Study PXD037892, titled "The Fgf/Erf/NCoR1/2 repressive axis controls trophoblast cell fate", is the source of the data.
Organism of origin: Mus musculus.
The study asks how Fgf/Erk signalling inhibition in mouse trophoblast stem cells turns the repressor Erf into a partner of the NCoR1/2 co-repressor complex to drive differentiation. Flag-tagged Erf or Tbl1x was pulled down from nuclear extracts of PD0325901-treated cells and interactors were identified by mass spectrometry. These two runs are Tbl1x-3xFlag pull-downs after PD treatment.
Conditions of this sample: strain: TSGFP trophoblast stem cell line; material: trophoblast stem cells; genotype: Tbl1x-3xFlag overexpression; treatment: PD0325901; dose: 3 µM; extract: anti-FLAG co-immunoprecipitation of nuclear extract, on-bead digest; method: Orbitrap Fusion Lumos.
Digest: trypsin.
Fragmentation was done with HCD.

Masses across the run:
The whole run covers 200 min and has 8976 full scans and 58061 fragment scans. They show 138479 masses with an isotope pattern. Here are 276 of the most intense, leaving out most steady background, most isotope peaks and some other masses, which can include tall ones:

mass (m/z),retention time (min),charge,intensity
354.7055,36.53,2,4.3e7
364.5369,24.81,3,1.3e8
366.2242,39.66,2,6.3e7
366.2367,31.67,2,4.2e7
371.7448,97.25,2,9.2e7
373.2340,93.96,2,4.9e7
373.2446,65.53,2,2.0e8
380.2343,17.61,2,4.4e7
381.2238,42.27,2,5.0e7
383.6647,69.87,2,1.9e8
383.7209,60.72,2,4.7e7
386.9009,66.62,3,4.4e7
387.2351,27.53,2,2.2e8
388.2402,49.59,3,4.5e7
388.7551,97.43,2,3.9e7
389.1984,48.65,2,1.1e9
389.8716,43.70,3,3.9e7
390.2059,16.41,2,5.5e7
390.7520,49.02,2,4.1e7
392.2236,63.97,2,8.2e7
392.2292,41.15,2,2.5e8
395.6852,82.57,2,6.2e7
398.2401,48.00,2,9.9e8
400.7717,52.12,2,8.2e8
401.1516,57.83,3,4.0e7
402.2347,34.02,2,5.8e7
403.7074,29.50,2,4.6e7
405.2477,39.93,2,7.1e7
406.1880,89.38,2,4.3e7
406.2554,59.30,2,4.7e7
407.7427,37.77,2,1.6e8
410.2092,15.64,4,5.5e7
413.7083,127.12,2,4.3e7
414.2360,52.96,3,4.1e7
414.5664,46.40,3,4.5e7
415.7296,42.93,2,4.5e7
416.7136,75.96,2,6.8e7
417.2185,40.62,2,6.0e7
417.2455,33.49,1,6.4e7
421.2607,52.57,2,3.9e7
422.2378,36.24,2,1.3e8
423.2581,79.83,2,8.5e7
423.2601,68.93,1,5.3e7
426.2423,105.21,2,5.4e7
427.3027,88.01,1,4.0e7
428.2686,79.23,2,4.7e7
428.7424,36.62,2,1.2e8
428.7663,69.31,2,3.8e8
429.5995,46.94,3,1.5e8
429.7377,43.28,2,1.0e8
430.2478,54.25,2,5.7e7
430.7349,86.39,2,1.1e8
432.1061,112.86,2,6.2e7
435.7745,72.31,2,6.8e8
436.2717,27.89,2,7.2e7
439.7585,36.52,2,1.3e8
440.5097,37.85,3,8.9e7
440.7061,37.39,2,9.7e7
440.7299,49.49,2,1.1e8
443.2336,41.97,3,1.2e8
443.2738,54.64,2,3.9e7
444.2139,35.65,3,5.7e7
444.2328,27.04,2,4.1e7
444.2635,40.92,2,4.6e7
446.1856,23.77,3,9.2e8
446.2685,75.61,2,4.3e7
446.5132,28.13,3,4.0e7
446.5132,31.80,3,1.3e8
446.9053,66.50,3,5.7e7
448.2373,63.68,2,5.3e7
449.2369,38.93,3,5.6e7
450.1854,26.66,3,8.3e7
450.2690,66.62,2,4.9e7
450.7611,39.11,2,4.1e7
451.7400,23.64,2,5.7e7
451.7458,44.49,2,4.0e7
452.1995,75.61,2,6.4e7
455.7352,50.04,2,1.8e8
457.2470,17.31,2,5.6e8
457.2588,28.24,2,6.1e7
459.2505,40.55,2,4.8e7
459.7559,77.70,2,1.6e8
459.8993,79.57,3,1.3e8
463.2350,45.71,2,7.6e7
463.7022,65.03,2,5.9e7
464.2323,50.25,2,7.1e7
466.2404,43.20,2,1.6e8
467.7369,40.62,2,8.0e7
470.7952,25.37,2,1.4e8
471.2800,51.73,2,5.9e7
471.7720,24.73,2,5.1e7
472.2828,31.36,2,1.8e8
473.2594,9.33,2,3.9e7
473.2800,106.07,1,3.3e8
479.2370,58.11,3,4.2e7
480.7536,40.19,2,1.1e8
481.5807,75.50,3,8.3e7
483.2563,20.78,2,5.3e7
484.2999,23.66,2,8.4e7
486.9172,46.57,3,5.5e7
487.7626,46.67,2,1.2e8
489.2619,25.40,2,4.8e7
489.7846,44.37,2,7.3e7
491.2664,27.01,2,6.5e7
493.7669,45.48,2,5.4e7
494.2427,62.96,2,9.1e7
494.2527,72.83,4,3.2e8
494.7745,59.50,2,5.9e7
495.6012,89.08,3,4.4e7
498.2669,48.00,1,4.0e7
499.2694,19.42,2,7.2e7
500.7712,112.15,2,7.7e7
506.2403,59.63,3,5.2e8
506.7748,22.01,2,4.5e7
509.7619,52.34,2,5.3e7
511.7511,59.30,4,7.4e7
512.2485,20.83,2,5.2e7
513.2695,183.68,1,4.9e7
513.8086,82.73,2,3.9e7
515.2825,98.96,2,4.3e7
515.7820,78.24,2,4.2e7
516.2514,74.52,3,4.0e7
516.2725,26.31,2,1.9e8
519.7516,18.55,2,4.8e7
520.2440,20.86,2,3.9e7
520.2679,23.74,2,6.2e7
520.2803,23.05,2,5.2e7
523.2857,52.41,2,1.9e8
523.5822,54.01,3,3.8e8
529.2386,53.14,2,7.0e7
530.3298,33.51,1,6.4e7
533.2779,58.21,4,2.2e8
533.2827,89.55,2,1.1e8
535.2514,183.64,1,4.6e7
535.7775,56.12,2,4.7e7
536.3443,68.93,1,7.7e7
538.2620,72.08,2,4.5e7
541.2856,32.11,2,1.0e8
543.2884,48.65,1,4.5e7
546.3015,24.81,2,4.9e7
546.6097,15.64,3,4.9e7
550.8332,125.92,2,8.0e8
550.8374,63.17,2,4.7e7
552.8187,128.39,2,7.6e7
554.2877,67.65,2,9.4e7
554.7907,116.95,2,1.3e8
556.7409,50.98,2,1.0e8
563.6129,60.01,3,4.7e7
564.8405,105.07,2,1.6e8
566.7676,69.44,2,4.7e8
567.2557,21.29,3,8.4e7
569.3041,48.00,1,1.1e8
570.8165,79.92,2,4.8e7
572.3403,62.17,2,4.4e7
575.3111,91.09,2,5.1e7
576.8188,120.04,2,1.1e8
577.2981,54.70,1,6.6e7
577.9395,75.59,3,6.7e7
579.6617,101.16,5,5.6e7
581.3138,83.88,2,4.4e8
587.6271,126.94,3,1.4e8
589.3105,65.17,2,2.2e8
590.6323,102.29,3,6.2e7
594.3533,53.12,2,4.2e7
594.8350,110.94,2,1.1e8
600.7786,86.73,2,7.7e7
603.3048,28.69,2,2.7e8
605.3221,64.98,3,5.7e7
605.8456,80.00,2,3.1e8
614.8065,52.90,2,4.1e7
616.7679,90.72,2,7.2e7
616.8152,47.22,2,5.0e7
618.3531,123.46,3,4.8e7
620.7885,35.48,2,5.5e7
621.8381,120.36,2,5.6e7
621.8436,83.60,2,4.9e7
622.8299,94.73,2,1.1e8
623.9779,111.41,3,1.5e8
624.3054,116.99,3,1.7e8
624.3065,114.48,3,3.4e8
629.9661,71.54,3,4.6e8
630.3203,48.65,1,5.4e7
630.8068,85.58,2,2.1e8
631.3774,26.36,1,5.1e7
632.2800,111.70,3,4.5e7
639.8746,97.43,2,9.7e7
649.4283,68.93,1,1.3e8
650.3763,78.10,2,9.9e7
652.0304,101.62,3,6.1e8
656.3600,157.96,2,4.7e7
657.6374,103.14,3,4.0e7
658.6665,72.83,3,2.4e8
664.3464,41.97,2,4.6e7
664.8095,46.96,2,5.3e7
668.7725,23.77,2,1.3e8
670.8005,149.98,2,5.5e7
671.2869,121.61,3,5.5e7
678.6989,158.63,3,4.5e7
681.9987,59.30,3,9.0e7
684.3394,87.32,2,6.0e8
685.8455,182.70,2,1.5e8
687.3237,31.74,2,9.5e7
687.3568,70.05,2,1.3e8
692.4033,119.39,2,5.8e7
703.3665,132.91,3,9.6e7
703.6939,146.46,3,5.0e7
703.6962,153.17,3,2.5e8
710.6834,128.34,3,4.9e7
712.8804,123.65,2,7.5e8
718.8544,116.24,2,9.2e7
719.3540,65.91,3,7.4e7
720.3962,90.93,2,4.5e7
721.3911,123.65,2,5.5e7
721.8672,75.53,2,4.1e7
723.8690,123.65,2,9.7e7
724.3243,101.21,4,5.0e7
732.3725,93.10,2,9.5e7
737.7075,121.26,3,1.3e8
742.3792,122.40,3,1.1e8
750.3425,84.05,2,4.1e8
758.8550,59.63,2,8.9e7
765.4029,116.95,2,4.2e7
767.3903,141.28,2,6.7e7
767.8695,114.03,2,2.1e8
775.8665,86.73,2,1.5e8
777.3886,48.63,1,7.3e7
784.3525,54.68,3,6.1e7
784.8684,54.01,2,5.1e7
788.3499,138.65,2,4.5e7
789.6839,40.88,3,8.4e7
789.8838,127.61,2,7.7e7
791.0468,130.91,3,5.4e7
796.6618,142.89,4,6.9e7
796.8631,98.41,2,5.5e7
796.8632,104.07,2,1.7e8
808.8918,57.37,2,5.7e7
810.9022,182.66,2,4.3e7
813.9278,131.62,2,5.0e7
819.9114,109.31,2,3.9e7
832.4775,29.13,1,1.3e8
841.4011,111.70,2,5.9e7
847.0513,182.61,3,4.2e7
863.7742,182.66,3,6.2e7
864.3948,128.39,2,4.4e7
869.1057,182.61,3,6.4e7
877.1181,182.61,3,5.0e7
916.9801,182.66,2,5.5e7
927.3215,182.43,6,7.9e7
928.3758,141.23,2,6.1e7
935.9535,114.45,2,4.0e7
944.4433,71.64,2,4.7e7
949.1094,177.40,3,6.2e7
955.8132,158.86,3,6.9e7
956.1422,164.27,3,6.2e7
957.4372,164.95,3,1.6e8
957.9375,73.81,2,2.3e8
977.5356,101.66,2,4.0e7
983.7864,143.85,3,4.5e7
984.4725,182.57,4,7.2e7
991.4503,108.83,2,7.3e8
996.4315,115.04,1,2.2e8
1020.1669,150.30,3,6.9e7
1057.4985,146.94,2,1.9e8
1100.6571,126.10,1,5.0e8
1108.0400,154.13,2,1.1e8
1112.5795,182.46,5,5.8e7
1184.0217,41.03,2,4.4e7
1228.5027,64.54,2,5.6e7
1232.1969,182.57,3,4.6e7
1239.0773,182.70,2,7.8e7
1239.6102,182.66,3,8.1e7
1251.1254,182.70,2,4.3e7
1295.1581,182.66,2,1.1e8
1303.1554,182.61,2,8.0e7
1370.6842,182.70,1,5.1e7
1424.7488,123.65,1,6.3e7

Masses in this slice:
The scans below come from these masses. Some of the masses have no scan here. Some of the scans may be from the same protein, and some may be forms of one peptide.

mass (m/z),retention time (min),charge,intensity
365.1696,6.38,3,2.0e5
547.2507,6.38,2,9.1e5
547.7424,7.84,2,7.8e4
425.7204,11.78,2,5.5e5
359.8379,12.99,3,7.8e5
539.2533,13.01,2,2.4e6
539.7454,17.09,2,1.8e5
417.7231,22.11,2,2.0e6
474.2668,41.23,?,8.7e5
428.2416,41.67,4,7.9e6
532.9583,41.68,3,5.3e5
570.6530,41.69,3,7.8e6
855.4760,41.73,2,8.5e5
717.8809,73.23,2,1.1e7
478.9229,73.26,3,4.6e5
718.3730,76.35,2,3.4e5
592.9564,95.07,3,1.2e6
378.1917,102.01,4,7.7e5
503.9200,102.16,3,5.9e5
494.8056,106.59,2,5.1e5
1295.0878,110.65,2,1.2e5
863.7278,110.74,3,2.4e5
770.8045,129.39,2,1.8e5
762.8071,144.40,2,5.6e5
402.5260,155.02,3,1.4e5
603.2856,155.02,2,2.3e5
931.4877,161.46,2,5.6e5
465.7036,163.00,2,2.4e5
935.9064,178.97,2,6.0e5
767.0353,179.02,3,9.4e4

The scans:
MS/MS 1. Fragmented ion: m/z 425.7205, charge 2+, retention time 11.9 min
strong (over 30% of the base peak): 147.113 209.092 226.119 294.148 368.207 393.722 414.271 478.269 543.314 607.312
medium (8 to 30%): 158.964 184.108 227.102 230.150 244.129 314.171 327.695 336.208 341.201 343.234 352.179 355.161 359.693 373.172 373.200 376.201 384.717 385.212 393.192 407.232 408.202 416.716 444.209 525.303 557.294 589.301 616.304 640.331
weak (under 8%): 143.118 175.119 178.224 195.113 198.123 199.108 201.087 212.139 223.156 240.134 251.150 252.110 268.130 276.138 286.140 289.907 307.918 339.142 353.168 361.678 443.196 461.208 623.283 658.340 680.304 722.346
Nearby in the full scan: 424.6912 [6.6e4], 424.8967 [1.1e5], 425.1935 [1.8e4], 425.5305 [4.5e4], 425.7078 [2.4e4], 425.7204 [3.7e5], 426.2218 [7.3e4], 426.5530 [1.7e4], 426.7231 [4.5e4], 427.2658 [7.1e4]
Peptide call: DKEALM[+15.9949]K - 0.99
Peak annotations: 147.113 = y1+ +K; 294.148 = y2+ +M[+15.9949]; 407.232 = y3+ +L; 478.269 = y4+ +A; 607.312 = y5+ +E; 368.207 = y6++ +K; 244.129 = b2+ +DK; 373.172 = b3+ +E; 444.209 = b4+ +A; 557.294 = b5+ +L; 230.150 = y2-CH4SO+; 276.138 = y2-H2O+; 343.234 = y3-CH4SO+; 414.271 = y4-CH4SO+; 543.314 = y5-CH4SO+; 589.301 = y5-H2O+; 336.208 = y6-CH4SO++; 359.693 = y6-NH3++; 226.119 = b2-H2O+; 227.102 = b2-NH3+; 355.161 = b3-H2O+; 640.331 = b6-CH4SO+; 393.722 = parent-CH4SO++; 416.716 = parent-H2O++; 201.087 = int(EA); 314.171 = int(EAL); 461.208 = int(EALM[+15.9949])

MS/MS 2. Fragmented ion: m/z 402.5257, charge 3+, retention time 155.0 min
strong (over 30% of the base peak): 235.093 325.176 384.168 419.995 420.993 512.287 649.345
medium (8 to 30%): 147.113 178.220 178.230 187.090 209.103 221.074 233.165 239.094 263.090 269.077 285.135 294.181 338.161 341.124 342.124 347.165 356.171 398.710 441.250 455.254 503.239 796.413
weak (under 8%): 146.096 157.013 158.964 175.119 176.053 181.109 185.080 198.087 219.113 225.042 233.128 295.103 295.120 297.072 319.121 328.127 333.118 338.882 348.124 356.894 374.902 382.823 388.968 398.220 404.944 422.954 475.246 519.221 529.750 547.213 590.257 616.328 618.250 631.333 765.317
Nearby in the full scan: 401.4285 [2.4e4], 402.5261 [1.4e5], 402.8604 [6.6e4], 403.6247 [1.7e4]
Peptide call: FC[+45.9877]LFHAFFK - 0.99
Peak annotations: 147.113 = y1+ +K; 294.181 = y2+ +F; 441.250 = y3+ +F; 512.287 = y4+ +A; 649.345 = y5+ +H; 325.176 = y5++; 796.413 = y6+ +F; 398.710 = y6++; 455.254 = y7++ +L; 529.750 = y8++ +C[+45.9877]; 297.072 = b2+ +FC[+45.9877]; 765.317 = b6+; 269.077 = a2+; 356.171 = int(FHA); 398.220 = int(LFH); 503.239 = int(FHAF); 547.213 = int(C[+45.9877]LFH)

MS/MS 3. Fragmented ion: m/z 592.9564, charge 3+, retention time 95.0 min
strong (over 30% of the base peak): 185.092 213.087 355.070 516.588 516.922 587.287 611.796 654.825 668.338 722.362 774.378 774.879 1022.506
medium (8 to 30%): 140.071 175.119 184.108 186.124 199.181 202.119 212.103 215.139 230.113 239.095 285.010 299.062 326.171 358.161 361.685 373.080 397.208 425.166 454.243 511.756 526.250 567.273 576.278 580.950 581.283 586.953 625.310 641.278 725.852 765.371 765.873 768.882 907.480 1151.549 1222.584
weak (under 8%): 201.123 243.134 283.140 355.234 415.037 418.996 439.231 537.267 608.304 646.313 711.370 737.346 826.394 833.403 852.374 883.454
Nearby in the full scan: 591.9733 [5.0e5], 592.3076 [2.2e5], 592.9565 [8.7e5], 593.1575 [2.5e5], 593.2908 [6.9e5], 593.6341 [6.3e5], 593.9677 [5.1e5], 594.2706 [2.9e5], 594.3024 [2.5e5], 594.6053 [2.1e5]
Peptide call: QTPDLAEN[+0.9840]GKPWTYR - 0.99
Peak annotations: 175.119 = y1+ +R; 439.231 = y3+ +TY; 625.310 = y4+ +W; 722.362 = y5+ +P; 361.685 = y5++; 907.480 = y7+ +GK; 454.243 = y7++; 1022.506 = y8+ +N[+0.9840]; 511.756 = y8++; 1151.549 = y9+ +E; 576.278 = y9++; 1222.584 = y10+ +A; 611.796 = y10++; 668.338 = y11++ +L; 725.852 = y12++ +D; 774.378 = y13++ +P; 516.588 = y13+++; 230.113 = b2+ +QT; 567.273 = y9-H2O++; 765.371 = y13-H2O++; 212.103 = b2-H2O+; 213.087 = b2-NH3+; 425.166 = b4-NH3+; 537.267 = b5-H2O+; 608.304 = b6-H2O+; 737.346 = b7-H2O+; 852.374 = b8-H2O+; 202.119 = a2+; 586.953 = parent-H2O+++; 587.287 = parent-NH3+++; 186.124 = int(GK); 326.171 = int(PDL); 397.208 = int(PDLA); 526.250 = int(PDLAE); 641.278 = int(PDLAEN[+0.9840]); 516.922 = y13+++ 13C; 765.873 = y13-H2O++ 13C; 774.879 = y13++ 13C

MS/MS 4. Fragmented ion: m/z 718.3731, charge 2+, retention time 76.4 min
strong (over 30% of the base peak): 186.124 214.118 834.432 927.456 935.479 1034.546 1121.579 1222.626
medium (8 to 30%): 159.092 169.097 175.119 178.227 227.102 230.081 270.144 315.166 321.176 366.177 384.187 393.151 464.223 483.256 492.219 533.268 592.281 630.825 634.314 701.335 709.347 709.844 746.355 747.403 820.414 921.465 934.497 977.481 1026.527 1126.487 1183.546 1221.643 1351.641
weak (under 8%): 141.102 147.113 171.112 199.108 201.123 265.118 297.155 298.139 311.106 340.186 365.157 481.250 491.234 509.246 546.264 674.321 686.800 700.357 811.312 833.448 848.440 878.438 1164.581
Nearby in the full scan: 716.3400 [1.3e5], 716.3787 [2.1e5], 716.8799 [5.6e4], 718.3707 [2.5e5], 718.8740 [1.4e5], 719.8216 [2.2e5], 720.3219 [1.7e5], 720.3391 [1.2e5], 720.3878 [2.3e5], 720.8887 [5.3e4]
Peptide call: NVTSVTSLTTQQ[+0.9840]R - 0.55; NVTSVTSLTTQ[+0.9840]QR - 0.40
Too few site-determining ions to place the modification firmly.
Peak annotations for the first candidate: 175.119 = y1+ +R; 533.268 = y4+ +TQQ[+0.9840]; 634.314 = y5+ +T; 747.403 = y6+ +L; 834.432 = y7+ +S; 935.479 = y8+ +T; 1034.546 = y9+ +V; 1121.579 = y10+ +S; 1222.626 = y11+ +T; 214.118 = b2+ +NV; 315.166 = b3+ +T; 297.155 = b3-H2O+; 298.139 = b3-NH3+; 384.187 = b4-H2O+; 483.256 = b5-H2O+; 186.124 = a2+; 201.123 = int(VT)

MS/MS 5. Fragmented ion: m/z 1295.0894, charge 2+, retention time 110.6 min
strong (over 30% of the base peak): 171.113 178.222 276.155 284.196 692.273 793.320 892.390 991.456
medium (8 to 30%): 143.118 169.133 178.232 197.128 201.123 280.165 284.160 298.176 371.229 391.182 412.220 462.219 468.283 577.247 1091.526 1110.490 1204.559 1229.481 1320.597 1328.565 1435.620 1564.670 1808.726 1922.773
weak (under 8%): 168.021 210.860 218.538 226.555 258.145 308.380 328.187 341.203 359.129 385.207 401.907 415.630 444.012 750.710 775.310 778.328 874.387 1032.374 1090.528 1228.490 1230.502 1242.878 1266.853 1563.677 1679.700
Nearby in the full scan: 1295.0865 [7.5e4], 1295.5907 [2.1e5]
Peptide call: AVLSPVTNEDEDDNVVVTDDADEK - 0.99
Peak annotations: 276.155 = y2+ +EK; 391.182 = y3+ +D; 462.219 = y4+ +A; 577.247 = y5+ +D; 692.273 = y6+ +D; 793.320 = y7+ +T; 892.390 = y8+ +V; 991.456 = y9+ +V; 1090.528 = y10+ +V; 1204.559 = y11+ +N; 1563.677 = y14+ +EDD; 171.113 = b2+ +AV; 284.196 = b3+ +L; 371.229 = b4+ +S; 468.283 = b5+ +P; 258.145 = y2-H2O+; 775.310 = y7-H2O+; 143.118 = a2+; 169.133 = int(PV-CO); 197.128 = int(PV); 201.123 = int(LS); 280.165 = int(LSP-H2O); 284.160 = int(SPV); 298.176 = int(LSP); 385.207 = int(SPVT); 412.220 = int(PVTN); 1091.526 = y10+ 13C

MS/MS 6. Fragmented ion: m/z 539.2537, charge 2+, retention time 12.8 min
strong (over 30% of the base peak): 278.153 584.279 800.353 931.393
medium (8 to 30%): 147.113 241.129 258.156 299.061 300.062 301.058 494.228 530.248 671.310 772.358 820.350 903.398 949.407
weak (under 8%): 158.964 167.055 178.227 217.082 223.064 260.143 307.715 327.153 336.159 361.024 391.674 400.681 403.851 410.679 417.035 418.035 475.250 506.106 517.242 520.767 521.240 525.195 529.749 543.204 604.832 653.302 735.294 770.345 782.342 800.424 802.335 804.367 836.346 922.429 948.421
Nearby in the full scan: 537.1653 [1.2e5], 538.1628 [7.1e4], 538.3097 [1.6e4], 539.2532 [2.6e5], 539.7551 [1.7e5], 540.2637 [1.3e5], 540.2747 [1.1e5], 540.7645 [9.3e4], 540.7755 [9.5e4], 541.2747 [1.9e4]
Peptide call: TRPNDSEMK - 0.99
Peak annotations: 147.113 = y1+ +K; 278.153 = y2+ +M; 494.228 = y4+ +SE; 820.350 = y7+ +PND; 410.679 = y7++; 258.156 = b2+ +TR; 584.279 = b5+ +PND; 671.310 = b6+ +S; 336.159 = b6++; 800.353 = b7+ +E; 400.681 = b7++; 931.393 = b8+ +M; 260.143 = y2-H2O+; 802.335 = y7-H2O+; 241.129 = b2-NH3+; 653.302 = b6-H2O+; 327.153 = b6-H2O++; 782.342 = b7-H2O+; 391.674 = b7-H2O++; 772.358 = a7+; 903.398 = a8+; 530.248 = parent-H2O++; 217.082 = int(SE); 543.204 = int(PNDSE)

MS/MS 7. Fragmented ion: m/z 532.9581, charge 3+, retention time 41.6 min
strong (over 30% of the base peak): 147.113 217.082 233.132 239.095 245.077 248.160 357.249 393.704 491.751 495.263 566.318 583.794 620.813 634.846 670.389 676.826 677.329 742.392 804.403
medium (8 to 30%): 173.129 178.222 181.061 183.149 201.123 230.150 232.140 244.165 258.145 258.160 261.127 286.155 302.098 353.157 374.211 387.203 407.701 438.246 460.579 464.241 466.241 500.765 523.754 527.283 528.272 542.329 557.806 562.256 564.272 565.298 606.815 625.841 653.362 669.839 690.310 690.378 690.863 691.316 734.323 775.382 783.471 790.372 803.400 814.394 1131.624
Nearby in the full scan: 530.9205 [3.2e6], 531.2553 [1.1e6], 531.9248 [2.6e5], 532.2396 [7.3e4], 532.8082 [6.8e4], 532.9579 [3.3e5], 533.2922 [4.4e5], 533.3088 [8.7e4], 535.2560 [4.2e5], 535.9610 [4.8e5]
Peptide call: LSQHPNHLQGQPIK - 0.99
Peak annotations: 147.113 = y1+ +K; 357.249 = y3+ +PI; 542.329 = y5+ +GQ; 670.389 = y6+ +Q; 783.471 = y7+ +L; 1131.624 = y10+ +PNH; 566.318 = y10++; 634.846 = y11++ +H; 742.392 = y13++ +SQ; 495.263 = y13+++; 201.123 = b2+ +LS; 466.241 = b4+ +QH; 677.329 = b6+ +PN; 814.394 = b7+ +H; 407.701 = b7++; 464.241 = b8++ +L; 528.272 = b9++ +Q; 620.813 = b11++ +GQ; 653.362 = y6-NH3+; 557.806 = y10-NH3++; 173.129 = a2+; 438.246 = a4+; 527.283 = parent-NH3+++; 353.157 = int(SQH)

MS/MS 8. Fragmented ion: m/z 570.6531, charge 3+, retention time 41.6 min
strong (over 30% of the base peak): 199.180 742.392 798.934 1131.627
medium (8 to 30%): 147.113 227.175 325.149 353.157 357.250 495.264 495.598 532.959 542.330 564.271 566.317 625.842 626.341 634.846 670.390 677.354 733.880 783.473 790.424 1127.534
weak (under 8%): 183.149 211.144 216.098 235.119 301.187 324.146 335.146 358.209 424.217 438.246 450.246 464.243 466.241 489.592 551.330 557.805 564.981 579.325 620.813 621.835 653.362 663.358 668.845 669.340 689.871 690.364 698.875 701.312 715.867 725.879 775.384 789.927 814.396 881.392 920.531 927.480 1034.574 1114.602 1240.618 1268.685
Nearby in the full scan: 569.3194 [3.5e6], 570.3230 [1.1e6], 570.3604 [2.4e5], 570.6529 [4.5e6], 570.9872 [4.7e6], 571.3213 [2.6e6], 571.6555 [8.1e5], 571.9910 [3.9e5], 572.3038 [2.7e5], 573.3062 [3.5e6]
Relative to scan 7, the neutral mass is about 113.09 Da heavier. The two peak together, so the shorter may have broken off the longer in the ion source. Shared peaks include scan 7's y5+, y6+, y7+, y10+, y10++, y11++, y13++ and y13+++. Moved by the same mass, divided by the ion's charge: scan 7's b4+ to 579.325 (b5+ here), b6+ to 790.424 (b7+ here), b7+ to 927.480 (b8+ here), b7++ to 464.243 (b8++ here), b11++ to 677.354 (b12++ here).
Peptide call: ILSQHPNHLQGQPIK - 0.99
Peak annotations: 147.113 = y1+ +K; 357.250 = y3+ +PI; 542.330 = y5+ +GQ; 670.390 = y6+ +Q; 783.473 = y7+ +L; 920.531 = y8+ +H; 1034.574 = y9+ +N; 1131.627 = y10+ +P; 566.317 = y10++; 1268.685 = y11+ +H; 634.846 = y11++; 698.875 = y12++ +Q; 742.392 = y13++ +S; 495.264 = y13+++; 798.934 = y14++ +L; 532.959 = y14+++; 227.175 = b2+ +IL; 579.325 = b5+ +SQH; 790.424 = b7+ +PN; 927.480 = b8+ +H; 464.243 = b8++; 677.354 = b12++; 725.879 = b13++ +P; 653.362 = y6-NH3+; 1114.602 = y10-NH3+; 557.805 = y10-NH3++; 690.364 = y12-NH3++; 733.880 = y13-NH3++; 789.927 = y14-H2O++; 668.845 = b12-NH3++; 199.180 = a2+; 551.330 = a5+; 564.981 = parent-NH3+++; 183.149 = int(PI-CO); 211.144 = int(PI); 216.098 = int(SQ); 235.119 = int(HP); 335.146 = int(SQH-H2O); 353.157 = int(SQH); 466.241 = int(LSQH); 495.598 = y13+++ 13C

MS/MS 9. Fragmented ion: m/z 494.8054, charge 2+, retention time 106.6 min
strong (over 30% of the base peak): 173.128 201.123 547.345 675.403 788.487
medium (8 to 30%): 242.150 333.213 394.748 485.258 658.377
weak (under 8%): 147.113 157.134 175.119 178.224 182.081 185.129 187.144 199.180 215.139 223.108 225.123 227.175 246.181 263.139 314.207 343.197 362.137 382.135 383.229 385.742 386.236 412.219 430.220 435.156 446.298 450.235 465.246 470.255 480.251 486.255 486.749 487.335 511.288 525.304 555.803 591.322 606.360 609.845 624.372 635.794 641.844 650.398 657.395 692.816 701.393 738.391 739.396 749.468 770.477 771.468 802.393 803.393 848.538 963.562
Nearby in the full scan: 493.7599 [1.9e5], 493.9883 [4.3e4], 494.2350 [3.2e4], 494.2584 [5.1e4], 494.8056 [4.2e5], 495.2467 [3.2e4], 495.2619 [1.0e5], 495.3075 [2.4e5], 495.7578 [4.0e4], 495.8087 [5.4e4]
Peptide call: SLLQTLSVK - 0.99
Peak annotations: 147.113 = y1+ +K; 246.181 = y2+ +V; 333.213 = y3+ +S; 446.298 = y4+ +L; 547.345 = y5+ +T; 675.403 = y6+ +Q; 788.487 = y7+ +L; 394.748 = y7++; 201.123 = b2+ +SL; 314.207 = b3+ +L; 215.139 = y4-NH3++; 657.395 = y6-H2O+; 658.377 = y6-NH3+; 770.477 = y7-H2O+; 771.468 = y7-NH3+; 385.742 = y7-H2O++; 386.236 = y7-NH3++; 525.304 = b5-H2O+; 173.128 = a2+; 199.180 = int(LL-CO); 227.175 = int(LL); 242.150 = int(LQ); 343.197 = int(LQT)

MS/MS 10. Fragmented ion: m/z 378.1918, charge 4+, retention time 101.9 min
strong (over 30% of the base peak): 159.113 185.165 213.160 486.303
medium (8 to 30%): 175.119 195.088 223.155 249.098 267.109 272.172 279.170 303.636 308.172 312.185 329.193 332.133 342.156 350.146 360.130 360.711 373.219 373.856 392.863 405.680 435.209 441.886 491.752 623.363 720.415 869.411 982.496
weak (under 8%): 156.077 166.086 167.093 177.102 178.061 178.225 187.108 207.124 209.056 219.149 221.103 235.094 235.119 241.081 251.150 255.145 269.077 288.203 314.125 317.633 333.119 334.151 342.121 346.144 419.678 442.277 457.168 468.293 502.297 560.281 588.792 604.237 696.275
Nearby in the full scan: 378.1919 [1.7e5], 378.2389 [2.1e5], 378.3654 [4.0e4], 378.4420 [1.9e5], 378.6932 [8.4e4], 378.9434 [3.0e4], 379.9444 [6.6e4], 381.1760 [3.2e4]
Peptide call: SVFGHIC[+45.9877]PHLTPR - 0.99
Peak annotations: 175.119 = y1+ +R; 272.172 = y2+ +P; 373.219 = y3+ +T; 486.303 = y4+ +L; 623.363 = y5+ +H; 312.185 = y5++; 720.415 = y6+ +P; 360.711 = y6++; 869.411 = y7+ +C[+45.9877]; 435.209 = y7++; 982.496 = y8+ +I; 491.752 = y8++; 560.281 = y9++ +H; 373.856 = y9+++; 588.792 = y10++ +G; 392.863 = y10+++; 441.886 = y11+++ +F; 187.108 = b2+ +SV; 342.156 = b9+++; 255.145 = y2-NH3+; 468.293 = y4-H2O+; 159.113 = a2+; 167.093 = int(GH-CO); 195.088 = int(GH); 207.124 = int(PH-CO); 223.155 = int(HI-CO); 235.119 = int(PH); 251.150 = int(HI); 308.172 = int(GHI); 457.168 = int(GHIC[+45.9877])

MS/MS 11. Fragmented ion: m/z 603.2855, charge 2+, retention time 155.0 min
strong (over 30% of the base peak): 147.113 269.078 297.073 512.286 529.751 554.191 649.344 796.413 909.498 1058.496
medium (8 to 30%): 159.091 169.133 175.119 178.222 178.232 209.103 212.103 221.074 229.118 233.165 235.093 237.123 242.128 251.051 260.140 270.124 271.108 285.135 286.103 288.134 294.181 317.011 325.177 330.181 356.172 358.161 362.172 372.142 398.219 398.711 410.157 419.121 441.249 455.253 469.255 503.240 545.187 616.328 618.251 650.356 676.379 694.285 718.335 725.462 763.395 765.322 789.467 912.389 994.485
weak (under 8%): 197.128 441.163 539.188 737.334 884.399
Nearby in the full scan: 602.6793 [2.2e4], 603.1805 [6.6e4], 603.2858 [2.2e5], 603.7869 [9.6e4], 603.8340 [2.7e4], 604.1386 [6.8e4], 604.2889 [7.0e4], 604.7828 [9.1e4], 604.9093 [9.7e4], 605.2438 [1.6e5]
The same neutral mass as scan 2, in a different charge state and at about the same time. The peaks in common include scan 2's y3+, y4+, y5+, y5++, y6+, y6++, y7++ and y8++.
Peptide call: FC[+45.9877]LFHAFFK - 0.99
Peak annotations: 147.113 = y1+ +K; 294.181 = y2+ +F; 441.249 = y3+ +F; 512.286 = y4+ +A; 649.344 = y5+ +H; 325.177 = y5++; 796.413 = y6+ +F; 398.711 = y6++; 909.498 = y7+ +L; 455.253 = y7++; 1058.496 = y8+ +C[+45.9877]; 529.751 = y8++; 297.073 = b2+ +FC[+45.9877]; 410.157 = b3+ +L; 694.285 = b5+ +FH; 765.322 = b6+ +A; 912.389 = b7+ +F; 269.078 = a2+; 884.399 = a7+; 209.103 = int(HA); 285.135 = int(FH); 356.172 = int(FHA); 398.219 = int(LFH); 469.255 = int(LFHA); 503.240 = int(FHAF)

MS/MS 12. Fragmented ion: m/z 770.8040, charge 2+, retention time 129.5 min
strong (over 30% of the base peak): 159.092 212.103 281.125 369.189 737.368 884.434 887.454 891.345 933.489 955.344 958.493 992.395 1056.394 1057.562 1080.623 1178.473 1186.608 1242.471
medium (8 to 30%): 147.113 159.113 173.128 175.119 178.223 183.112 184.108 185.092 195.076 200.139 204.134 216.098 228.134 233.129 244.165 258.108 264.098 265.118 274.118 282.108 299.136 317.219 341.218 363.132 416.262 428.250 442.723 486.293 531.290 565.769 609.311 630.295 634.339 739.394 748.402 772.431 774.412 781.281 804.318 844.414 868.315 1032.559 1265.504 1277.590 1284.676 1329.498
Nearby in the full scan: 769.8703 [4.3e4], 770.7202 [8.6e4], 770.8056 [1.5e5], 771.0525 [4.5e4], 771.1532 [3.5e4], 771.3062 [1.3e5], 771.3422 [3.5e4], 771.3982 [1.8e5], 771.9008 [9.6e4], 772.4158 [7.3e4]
Peptide call: NPSWTSSYM[+15.9949]C[+45.9877]FR - 0.99
Peak annotations: 175.119 = y1+ +R; 781.281 = y5+; 868.315 = y6+ +S; 955.344 = y7+ +S; 1056.394 = y8+ +T; 1242.471 = y9+ +W; 1329.498 = y10+ +S; 212.103 = b2+ +NP; 299.136 = b3+ +S; 804.318 = y6-CH4SO+; 891.345 = y7-CH4SO+; 992.395 = y8-CH4SO+; 1178.473 = y9-CH4SO+; 1265.504 = y10-CH4SO+; 195.076 = b2-NH3+; 281.125 = b3-H2O+; 282.108 = b3-NH3+; 184.108 = a2+; 159.092 = W immonium
Likely co-fragmented peptide: GGLQEVADQLDLQR, 2+, precursor 771.40. Ions: 228.134 = b3+; 416.262 = y3+; 531.290 = y4+; 772.431 = y6+; 887.454 = y7+; 958.493 = y8+; 1057.562 = y9+; 1186.608 = y10+

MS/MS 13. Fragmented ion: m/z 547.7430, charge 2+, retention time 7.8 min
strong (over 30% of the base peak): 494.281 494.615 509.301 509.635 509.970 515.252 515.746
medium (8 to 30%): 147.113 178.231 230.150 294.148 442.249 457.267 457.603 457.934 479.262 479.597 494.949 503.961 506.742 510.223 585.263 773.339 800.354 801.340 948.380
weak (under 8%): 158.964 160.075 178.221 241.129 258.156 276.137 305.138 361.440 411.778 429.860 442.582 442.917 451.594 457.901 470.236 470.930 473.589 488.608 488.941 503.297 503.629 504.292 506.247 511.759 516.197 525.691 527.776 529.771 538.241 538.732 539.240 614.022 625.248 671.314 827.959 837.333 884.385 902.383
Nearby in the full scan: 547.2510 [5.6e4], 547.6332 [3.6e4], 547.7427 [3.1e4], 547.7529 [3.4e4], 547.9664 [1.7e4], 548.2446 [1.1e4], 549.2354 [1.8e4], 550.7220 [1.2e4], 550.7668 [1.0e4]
Relative to scan 6, the neutral mass is about 16.98 Da heavier. Recurring here: scan 6's b2+ and y1+. Shifted by that mass: that scan's b8+ to 948.380, y7+ to 837.333.
Peptide call: TRPN[+0.9840]DSEM[+15.9949]K - 0.65
Peak annotations: 147.113 = y1+ +K; 294.148 = y2+ +M[+15.9949]; 510.223 = y4+ +SE; 625.248 = y5+ +D; 837.333 = y7+ +PN[+0.9840]; 258.156 = b2+ +TR; 470.236 = b4+ +PN[+0.9840]; 585.263 = b5+ +D; 801.340 = b7+ +SE; 948.380 = b8+ +M[+15.9949]; 230.150 = y2-CH4SO+; 276.137 = y2-H2O+; 241.129 = b2-NH3+; 773.339 = a7+; 515.746 = parent-CH4SO++; 538.732 = parent-H2O++

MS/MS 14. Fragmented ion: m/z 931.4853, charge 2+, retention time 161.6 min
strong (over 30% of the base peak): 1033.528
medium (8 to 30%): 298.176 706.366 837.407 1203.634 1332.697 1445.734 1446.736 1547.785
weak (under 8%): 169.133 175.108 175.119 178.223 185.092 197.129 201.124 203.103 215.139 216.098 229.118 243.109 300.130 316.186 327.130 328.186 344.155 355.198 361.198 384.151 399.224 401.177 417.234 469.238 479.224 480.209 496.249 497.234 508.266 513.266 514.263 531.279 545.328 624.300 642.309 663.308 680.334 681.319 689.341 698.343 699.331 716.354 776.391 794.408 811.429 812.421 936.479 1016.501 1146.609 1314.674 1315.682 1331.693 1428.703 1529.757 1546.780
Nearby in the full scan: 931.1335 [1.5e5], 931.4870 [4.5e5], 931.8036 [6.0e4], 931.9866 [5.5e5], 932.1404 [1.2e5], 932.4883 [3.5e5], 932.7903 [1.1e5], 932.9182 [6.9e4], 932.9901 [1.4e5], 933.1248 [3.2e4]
Peptide call: TTITNQGLPVMPTFWR - 0.99
Peak annotations: 175.119 = y1+ +R; 361.198 = y2+ +W; 508.266 = y3+ +F; 706.366 = y5+ +PT; 837.407 = y6+ +M; 936.479 = y7+ +V; 1033.528 = y8+ +P; 1146.609 = y9+ +L; 1203.634 = y10+ +G; 1331.693 = y11+ +Q; 1445.734 = y12+ +N; 1546.780 = y13+ +T; 203.103 = b2+ +TT; 316.186 = b3+ +I; 417.234 = b4+ +T; 531.279 = b5+ +N; 716.354 = b7+ +QG; 689.341 = y5-NH3+; 1016.501 = y8-NH3+; 1314.674 = y11-NH3+; 1428.703 = y12-NH3+; 1529.757 = y13-NH3+; 185.092 = b2-H2O+; 298.176 = b3-H2O+; 399.224 = b4-H2O+; 513.266 = b5-H2O+; 642.309 = b6-NH3+; 698.343 = b7-H2O+; 699.331 = b7-NH3+; 811.429 = b8-H2O+; 812.421 = b8-NH3+; 175.108 = a2+; 169.133 = int(PV-CO); 197.129 = int(PV); 215.139 = int(TI); 216.098 = int(TN); 243.109 = int(NQ); 300.130 = int(NQG); 344.155 = int(TNQ); 401.177 = int(TNQG); 1315.682 = y11-NH3+ 13C; 1332.697 = y11+ 13C; 1446.736 = y12+ 13C; 1547.785 = y13+ 13C

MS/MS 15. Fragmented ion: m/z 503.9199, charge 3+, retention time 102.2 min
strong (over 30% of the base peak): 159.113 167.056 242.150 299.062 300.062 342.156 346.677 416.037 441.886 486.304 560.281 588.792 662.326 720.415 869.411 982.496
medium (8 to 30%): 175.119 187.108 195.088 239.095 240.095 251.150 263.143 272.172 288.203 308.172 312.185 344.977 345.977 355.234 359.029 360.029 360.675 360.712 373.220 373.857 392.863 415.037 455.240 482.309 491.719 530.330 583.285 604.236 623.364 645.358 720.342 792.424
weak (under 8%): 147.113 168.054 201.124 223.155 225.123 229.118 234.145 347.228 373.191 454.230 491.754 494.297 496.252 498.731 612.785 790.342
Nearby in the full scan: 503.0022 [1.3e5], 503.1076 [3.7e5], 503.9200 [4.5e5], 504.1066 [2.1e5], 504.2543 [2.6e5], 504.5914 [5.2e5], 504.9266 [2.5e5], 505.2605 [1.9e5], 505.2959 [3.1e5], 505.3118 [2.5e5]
Same neutral mass as scan 10, in a different charge state and at about the same time. Recurring here: scan 10's y6++, y7+, y8+, y8++, y9++, y10++, y10+++ and y11+++.
Peptide call: SVFGHIC[+45.9877]PHLTPR - 0.99
Peak annotations: 175.119 = y1+ +R; 272.172 = y2+ +P; 373.220 = y3+ +T; 486.304 = y4+ +L; 623.364 = y5+ +H; 312.185 = y5++; 720.415 = y6+ +P; 360.712 = y6++; 869.411 = y7+ +C[+45.9877]; 982.496 = y8+ +I; 491.754 = y8++; 560.281 = y9++ +H; 588.792 = y10++ +G; 392.863 = y10+++; 662.326 = y11++ +F; 441.886 = y11+++; 187.108 = b2+ +SV; 790.342 = b7+; 373.191 = b4-H2O+; 159.113 = a2+; 308.172 = int(GHI); 342.156 = int(FGH); 455.240 = int(FGHI)

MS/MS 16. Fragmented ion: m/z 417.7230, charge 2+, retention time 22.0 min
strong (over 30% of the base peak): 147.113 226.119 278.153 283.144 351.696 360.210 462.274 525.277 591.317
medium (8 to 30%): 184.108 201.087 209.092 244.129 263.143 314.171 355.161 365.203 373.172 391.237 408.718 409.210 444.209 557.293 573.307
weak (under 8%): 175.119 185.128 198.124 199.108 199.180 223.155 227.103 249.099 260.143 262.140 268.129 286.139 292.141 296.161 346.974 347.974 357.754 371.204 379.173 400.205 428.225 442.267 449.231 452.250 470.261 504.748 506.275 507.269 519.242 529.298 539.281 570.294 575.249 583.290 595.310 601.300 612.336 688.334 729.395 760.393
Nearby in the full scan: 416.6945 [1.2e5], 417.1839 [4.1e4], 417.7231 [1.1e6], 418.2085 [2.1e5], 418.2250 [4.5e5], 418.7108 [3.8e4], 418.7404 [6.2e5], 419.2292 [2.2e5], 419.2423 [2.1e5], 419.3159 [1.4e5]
Against scan 1, the neutral mass is about 16.00 Da lighter. Shared peaks include that scan's b2+, b3+, b4+, b5+ and y1+. Shifted by that mass, divided by the ion's charge: that scan's y2+ to 278.153, y3+ to 391.237, y4+ to 462.274, y5+ to 591.317, y6++ to 360.210.
Peptide call: DKEALMK - 0.99
Peak annotations: 147.113 = y1+ +K; 278.153 = y2+ +M; 391.237 = y3+ +L; 462.274 = y4+ +A; 591.317 = y5+ +E; 296.161 = y5++; 360.210 = y6++ +K; 244.129 = b2+ +DK; 373.172 = b3+ +E; 444.209 = b4+ +A; 557.293 = b5+ +L; 688.334 = b6+ +M; 260.143 = y2-H2O+; 573.307 = y5-H2O+; 351.696 = y6-NH3++; 226.119 = b2-H2O+; 227.103 = b2-NH3+; 355.161 = b3-H2O+; 539.281 = b5-H2O+; 529.298 = a5+; 408.718 = parent-H2O++; 409.210 = parent-NH3++; 185.128 = int(AL); 201.087 = int(EA); 314.171 = int(EAL); 442.267 = int(KEAL)

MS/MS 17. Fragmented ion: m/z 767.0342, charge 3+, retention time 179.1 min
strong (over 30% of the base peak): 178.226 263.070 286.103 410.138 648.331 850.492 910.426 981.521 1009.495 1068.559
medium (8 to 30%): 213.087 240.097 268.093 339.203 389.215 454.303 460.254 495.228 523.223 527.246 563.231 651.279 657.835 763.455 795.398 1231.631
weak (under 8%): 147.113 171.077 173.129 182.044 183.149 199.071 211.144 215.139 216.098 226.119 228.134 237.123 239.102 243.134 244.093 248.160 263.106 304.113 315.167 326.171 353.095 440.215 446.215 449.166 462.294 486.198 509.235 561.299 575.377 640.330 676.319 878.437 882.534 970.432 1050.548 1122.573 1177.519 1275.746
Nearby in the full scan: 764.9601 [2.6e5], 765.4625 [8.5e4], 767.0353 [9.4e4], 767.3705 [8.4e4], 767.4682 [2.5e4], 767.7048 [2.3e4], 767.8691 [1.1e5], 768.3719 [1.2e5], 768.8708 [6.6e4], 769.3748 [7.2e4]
Peptide call: DM[+15.9949]FLQPDLNSLVDFSTANQK - 0.99
Peak annotations: 147.113 = y1+ +K; 389.215 = y3+ +NQ; 460.254 = y4+ +A; 561.299 = y5+ +T; 648.331 = y6+ +S; 795.398 = y7+ +F; 910.426 = y8+ +D; 1009.495 = y9+ +V; 1122.573 = y10+ +L; 263.070 = b2+ +DM[+15.9949]; 410.138 = b3+ +F; 523.223 = b4+ +L; 651.279 = b5+ +Q; 1177.519 = b10+; 199.071 = b2-CH4SO+; 495.228 = a4+; 315.167 = int(LNS); 326.171 = int(PDL); 339.203 = int(LQP); 440.215 = int(PDLN); 527.246 = int(PDLNS); 640.330 = int(PDLNSL)

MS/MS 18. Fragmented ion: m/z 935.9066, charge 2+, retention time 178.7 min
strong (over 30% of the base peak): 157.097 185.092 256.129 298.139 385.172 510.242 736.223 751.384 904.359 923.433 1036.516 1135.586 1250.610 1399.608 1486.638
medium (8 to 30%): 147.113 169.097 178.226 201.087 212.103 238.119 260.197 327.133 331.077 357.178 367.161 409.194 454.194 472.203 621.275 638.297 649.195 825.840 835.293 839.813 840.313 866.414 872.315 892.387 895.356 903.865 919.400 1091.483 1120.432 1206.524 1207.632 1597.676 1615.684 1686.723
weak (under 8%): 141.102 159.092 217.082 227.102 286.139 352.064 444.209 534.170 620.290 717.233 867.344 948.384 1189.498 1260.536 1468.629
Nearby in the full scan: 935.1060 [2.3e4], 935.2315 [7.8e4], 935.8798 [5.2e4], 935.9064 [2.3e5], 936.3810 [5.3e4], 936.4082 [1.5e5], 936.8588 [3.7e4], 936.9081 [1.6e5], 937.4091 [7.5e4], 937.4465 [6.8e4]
Peptide call: SPAESC[+45.9877]DVLGDIQTC[+45.9877]IK - 0.99
Peak annotations: 147.113 = y1+ +K; 260.197 = y2+ +I; 409.194 = y3+ +C[+45.9877]; 510.242 = y4+ +T; 638.297 = y5+ +Q; 751.384 = y6+ +I; 866.414 = y7+ +D; 923.433 = y8+ +G; 1036.516 = y9+ +L; 1135.586 = y10+ +V; 1250.610 = y11+ +D; 1399.608 = y12+ +C[+45.9877]; 1486.638 = y13+ +S; 1615.684 = y14+ +E; 1686.723 = y15+ +A; 892.387 = y16++ +P; 185.092 = b2+ +SP; 256.129 = b3+ +A; 385.172 = b4+ +E; 472.203 = b5+ +S; 736.223 = b7+ +C[+45.9877]D; 835.293 = b8+ +V; 948.384 = b9+ +L; 1120.432 = b11+ +GD; 620.290 = y5-H2O+; 621.275 = y5-NH3+; 1468.629 = y13-H2O+; 1597.676 = y14-H2O+; 238.119 = b3-H2O+; 367.161 = b4-H2O+; 454.194 = b5-H2O+; 157.097 = a2+; 357.178 = a4+; 444.209 = a5+; 141.102 = int(PA-CO); 169.097 = int(PA); 201.087 = int(AE); 217.082 = int(ES); 286.139 = int(LGD); 298.139 = int(PAE); 352.064 = int(SC[+45.9877]D); 534.170 = int(PAESC[+45.9877]); 649.195 = int(PAESC[+45.9877]D)

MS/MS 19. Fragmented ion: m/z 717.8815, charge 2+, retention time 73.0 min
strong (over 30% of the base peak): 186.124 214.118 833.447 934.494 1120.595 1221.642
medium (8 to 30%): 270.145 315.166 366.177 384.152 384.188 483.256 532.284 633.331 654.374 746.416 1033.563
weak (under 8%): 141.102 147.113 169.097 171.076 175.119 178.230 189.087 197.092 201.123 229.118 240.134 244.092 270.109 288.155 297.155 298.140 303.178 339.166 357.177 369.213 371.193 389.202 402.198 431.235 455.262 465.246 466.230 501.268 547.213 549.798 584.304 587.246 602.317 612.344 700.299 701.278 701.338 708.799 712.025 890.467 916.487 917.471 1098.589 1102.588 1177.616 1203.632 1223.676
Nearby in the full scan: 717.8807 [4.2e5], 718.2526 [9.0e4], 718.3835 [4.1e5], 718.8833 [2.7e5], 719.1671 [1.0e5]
Peptide call: NVTSVTSLTTQQR - 0.99
Peak annotations: 175.119 = y1+ +R; 303.178 = y2+ +Q; 431.235 = y3+ +Q; 532.284 = y4+ +T; 633.331 = y5+ +T; 746.416 = y6+ +L; 833.447 = y7+ +S; 934.494 = y8+ +T; 1033.563 = y9+ +V; 1120.595 = y10+ +S; 1221.642 = y11+ +T; 214.118 = b2+ +NV; 315.166 = b3+ +T; 402.198 = b4+ +S; 501.268 = b5+ +V; 602.317 = b6+ +T; 916.487 = y8-H2O+; 917.471 = y8-NH3+; 1102.588 = y10-H2O+; 1203.632 = y11-H2O+; 197.092 = b2-NH3+; 297.155 = b3-H2O+; 298.140 = b3-NH3+; 384.188 = b4-H2O+; 483.256 = b5-H2O+; 584.304 = b6-H2O+; 186.124 = a2+; 171.076 = int(TS-H2O); 189.087 = int(TS); 201.123 = int(VT); 270.145 = int(VTS-H2O); 288.155 = int(VTS); 389.202 = int(TSVT)

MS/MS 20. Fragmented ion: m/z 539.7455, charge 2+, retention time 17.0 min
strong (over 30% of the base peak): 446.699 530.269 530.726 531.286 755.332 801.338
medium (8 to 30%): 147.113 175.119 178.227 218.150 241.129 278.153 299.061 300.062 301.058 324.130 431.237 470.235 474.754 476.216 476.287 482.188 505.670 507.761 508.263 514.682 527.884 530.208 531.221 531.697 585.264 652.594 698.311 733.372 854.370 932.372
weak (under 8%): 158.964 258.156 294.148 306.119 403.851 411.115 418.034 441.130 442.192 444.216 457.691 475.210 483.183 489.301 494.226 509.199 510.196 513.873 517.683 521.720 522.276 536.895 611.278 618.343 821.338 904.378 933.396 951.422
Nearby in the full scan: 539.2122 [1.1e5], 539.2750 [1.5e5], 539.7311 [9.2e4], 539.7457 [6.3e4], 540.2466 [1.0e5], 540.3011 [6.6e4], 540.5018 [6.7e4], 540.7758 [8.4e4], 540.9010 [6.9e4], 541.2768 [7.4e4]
Against scan 6, the neutral mass is about 0.98 Da heavier. The peaks in common include that scan's b2+, y1+, y2+ and y4+. Shifted by that mass: scan 6's b5+ to 585.264, b7+ to 801.338, b8+ to 932.372, y7+ to 821.338.
Peptide call: TRPN[+0.9840]DSEMK - 0.98
Peak annotations: 147.113 = y1+ +K; 278.153 = y2+ +M; 494.226 = y4+ +SE; 821.338 = y7+ +PN[+0.9840]D; 258.156 = b2+ +TR; 470.235 = b4+ +PN[+0.9840]; 585.264 = b5+ +D; 801.338 = b7+ +SE; 932.372 = b8+ +M; 476.216 = y4-H2O+; 241.129 = b2-NH3+; 457.691 = b8-H2O++; 904.378 = a8+

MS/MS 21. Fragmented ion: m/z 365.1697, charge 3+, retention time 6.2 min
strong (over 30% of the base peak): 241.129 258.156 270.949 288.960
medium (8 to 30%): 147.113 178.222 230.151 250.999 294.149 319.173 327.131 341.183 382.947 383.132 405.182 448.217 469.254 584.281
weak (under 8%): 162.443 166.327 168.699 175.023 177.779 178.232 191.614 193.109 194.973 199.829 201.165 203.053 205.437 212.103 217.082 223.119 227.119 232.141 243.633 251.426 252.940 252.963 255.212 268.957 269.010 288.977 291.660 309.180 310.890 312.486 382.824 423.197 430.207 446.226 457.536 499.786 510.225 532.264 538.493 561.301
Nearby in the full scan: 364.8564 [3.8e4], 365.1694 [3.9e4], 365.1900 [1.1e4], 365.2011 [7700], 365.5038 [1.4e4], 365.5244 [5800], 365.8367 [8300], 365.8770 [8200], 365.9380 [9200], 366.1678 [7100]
Compared with scan 6, this peptide measures about 15.99 Da heavier. Shared peaks include that scan's b2+, b5+ and y1+. Shifted by that mass: that scan's y2+ to 294.149, y4+ to 510.225.
Peptide call: TRPNDSEM[+15.9949]K - 0.99
Peak annotations: 147.113 = y1+ +K; 294.149 = y2+ +M[+15.9949]; 423.197 = y3+ +E; 510.225 = y4+ +S; 258.156 = b2+ +TR; 469.254 = b4+ +PN; 584.281 = b5+ +D; 230.151 = y2-CH4SO+; 405.182 = y3-H2O+; 446.226 = y4-CH4SO+; 241.129 = b2-NH3+; 327.131 = int(PND)

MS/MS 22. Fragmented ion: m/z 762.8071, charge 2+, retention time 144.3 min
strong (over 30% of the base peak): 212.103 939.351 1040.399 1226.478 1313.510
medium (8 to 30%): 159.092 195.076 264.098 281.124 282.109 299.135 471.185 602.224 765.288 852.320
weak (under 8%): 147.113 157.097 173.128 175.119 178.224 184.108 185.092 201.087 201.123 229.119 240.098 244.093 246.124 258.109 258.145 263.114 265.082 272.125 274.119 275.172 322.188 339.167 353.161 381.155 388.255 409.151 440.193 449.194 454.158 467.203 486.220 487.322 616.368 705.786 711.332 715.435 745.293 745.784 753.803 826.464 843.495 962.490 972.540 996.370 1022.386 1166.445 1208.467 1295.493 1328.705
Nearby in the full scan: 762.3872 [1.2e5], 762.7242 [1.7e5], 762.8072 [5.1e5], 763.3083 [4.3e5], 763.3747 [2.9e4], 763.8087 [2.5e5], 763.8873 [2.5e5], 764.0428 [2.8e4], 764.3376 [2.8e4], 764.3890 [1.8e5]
Relative to scan 12, the neutral mass is about 15.99 Da lighter. Shared peaks include scan 12's b2+, b3+ and y1+. Shifted by that mass: scan 12's y5+ to 765.288, y6+ to 852.320, y7+ to 939.351, y8+ to 1040.399, y9+ to 1226.478.
Peptide call: NPSWTSSYMC[+45.9877]FR - 0.99
Peak annotations: 175.119 = y1+ +R; 322.188 = y2+ +F; 471.185 = y3+ +C[+45.9877]; 602.224 = y4+ +M; 765.288 = y5+ +Y; 852.320 = y6+ +S; 939.351 = y7+ +S; 1040.399 = y8+ +T; 1226.478 = y9+ +W; 1313.510 = y10+ +S; 705.786 = y11++ +P; 212.103 = b2+ +NP; 299.135 = b3+ +S; 454.158 = y3-NH3+; 1022.386 = y8-H2O+; 1208.467 = y9-H2O+; 1295.493 = y10-H2O+; 195.076 = b2-NH3+; 281.124 = b3-H2O+; 282.109 = b3-NH3+; 467.203 = b4-H2O+; 184.108 = a2+; 753.803 = parent-H2O++; 157.097 = int(PS-CO); 185.092 = int(PS); 246.124 = int(SW-CO); 274.119 = int(SW); 159.092 = W immonium

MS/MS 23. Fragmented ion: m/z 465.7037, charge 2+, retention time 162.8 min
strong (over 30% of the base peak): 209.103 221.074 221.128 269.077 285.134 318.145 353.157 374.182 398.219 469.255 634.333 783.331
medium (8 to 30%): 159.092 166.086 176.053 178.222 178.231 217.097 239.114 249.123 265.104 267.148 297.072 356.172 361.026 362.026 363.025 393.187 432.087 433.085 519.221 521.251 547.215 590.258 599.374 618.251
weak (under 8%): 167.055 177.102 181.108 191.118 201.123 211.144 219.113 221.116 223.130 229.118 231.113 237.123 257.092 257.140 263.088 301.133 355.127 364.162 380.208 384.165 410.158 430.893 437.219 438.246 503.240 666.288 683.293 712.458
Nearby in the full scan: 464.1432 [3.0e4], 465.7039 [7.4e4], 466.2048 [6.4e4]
Relative to scan 2, this peptide measures about 275.16 Da lighter. The peaks in common include scan 2's b2+. Moved by the same mass: scan 2's y3+ to 166.086 (y1+ here), y4+ to 237.123 (y2+ here), y5+ to 374.182 (y3+ here), y6+ to 521.251 (y4+ here).
Peptide call: FC[+45.9877]LFHAF - 0.99
Peak annotations: 166.086 = y1+ +F; 237.123 = y2+ +A; 374.182 = y3+ +H; 521.251 = y4+ +F; 634.333 = y5+ +L; 783.331 = y6+ +C[+45.9877]; 297.072 = b2+ +FC[+45.9877]; 410.158 = b3+ +L; 219.113 = y2-H2O+; 356.172 = y3-H2O+; 503.240 = y4-H2O+; 269.077 = a2+; 398.219 = int(LFH); 469.255 = int(LFHA); 547.215 = int(C[+45.9877]LFH)

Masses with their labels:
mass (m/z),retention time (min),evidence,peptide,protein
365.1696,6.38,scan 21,TRPNDSEM[+15.9949]K,Mybbp1a
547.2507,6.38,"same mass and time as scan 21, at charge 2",TRPNDSEM[+15.9949]K,Mybbp1a
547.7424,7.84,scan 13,TRPN[+0.9840]DSEM[+15.9949]K (uncertain),"Mybbp1a, if the peptide is right"
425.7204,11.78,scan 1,DKEALM[+15.9949]K,Mybbp1a
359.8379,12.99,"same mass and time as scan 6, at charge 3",TRPNDSEMK,Mybbp1a
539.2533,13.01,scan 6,TRPNDSEMK,Mybbp1a
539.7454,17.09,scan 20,TRPN[+0.9840]DSEMK,Mybbp1a
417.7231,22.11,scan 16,DKEALMK,Mybbp1a
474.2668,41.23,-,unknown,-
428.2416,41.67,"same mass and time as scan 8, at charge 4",ILSQHPNHLQGQPIK,Mybbp1a
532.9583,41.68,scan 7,LSQHPNHLQGQPIK,Mybbp1a
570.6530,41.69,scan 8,ILSQHPNHLQGQPIK,Mybbp1a
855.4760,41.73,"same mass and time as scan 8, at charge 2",ILSQHPNHLQGQPIK,Mybbp1a
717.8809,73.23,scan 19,NVTSVTSLTTQQR,Mybbp1a
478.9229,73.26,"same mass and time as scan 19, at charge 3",NVTSVTSLTTQQR,Mybbp1a
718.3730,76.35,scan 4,NVTSVTSLTTQQ[+0.9840]R (site uncertain),Mybbp1a
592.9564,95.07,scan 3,QTPDLAEN[+0.9840]GKPWTYR,Mybbp1a
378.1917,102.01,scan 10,SVFGHIC[+45.9877]PHLTPR,Mybbp1a
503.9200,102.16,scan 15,SVFGHIC[+45.9877]PHLTPR,Mybbp1a
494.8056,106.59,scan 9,SLLQTLSVK,Mybbp1a
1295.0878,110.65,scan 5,AVLSPVTNEDEDDNVVVTDDADEK,Mybbp1a
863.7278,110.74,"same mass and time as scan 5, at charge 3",AVLSPVTNEDEDDNVVVTDDADEK,Mybbp1a
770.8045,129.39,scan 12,NPSWTSSYM[+15.9949]C[+45.9877]FR,Mybbp1a
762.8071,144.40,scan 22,NPSWTSSYMC[+45.9877]FR,Mybbp1a
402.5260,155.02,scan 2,FC[+45.9877]LFHAFFK,Mybbp1a
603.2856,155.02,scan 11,FC[+45.9877]LFHAFFK,Mybbp1a
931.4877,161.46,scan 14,TTITNQGLPVMPTFWR,Mybbp1a
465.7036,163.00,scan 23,FC[+45.9877]LFHAF,Mybbp1a
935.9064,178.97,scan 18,SPAESC[+45.9877]DVLGDIQTC[+45.9877]IK,Mybbp1a
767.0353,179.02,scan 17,DM[+15.9949]FLQPDLNSLVDFSTANQK,Mybbp1a

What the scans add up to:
- Scans 1, 2, 3, 4, 5, 6, 7, 8, 9, 10, 11, 12, 14, 15, 16, 17, 18, 19, 20, 21, 22 and 23: 15 peptides of Myb-binding protein 1A (Mybbp1a, Q7TPV4). These scans cover residues 61-69, 150-156, 163-177, 294-305, 376-391, 410-429, 476-484, 517-525, 528-542, 556-568, 607-623, 670-682 and 689-712 of its 1344 residues. Scan 13 may belong here too.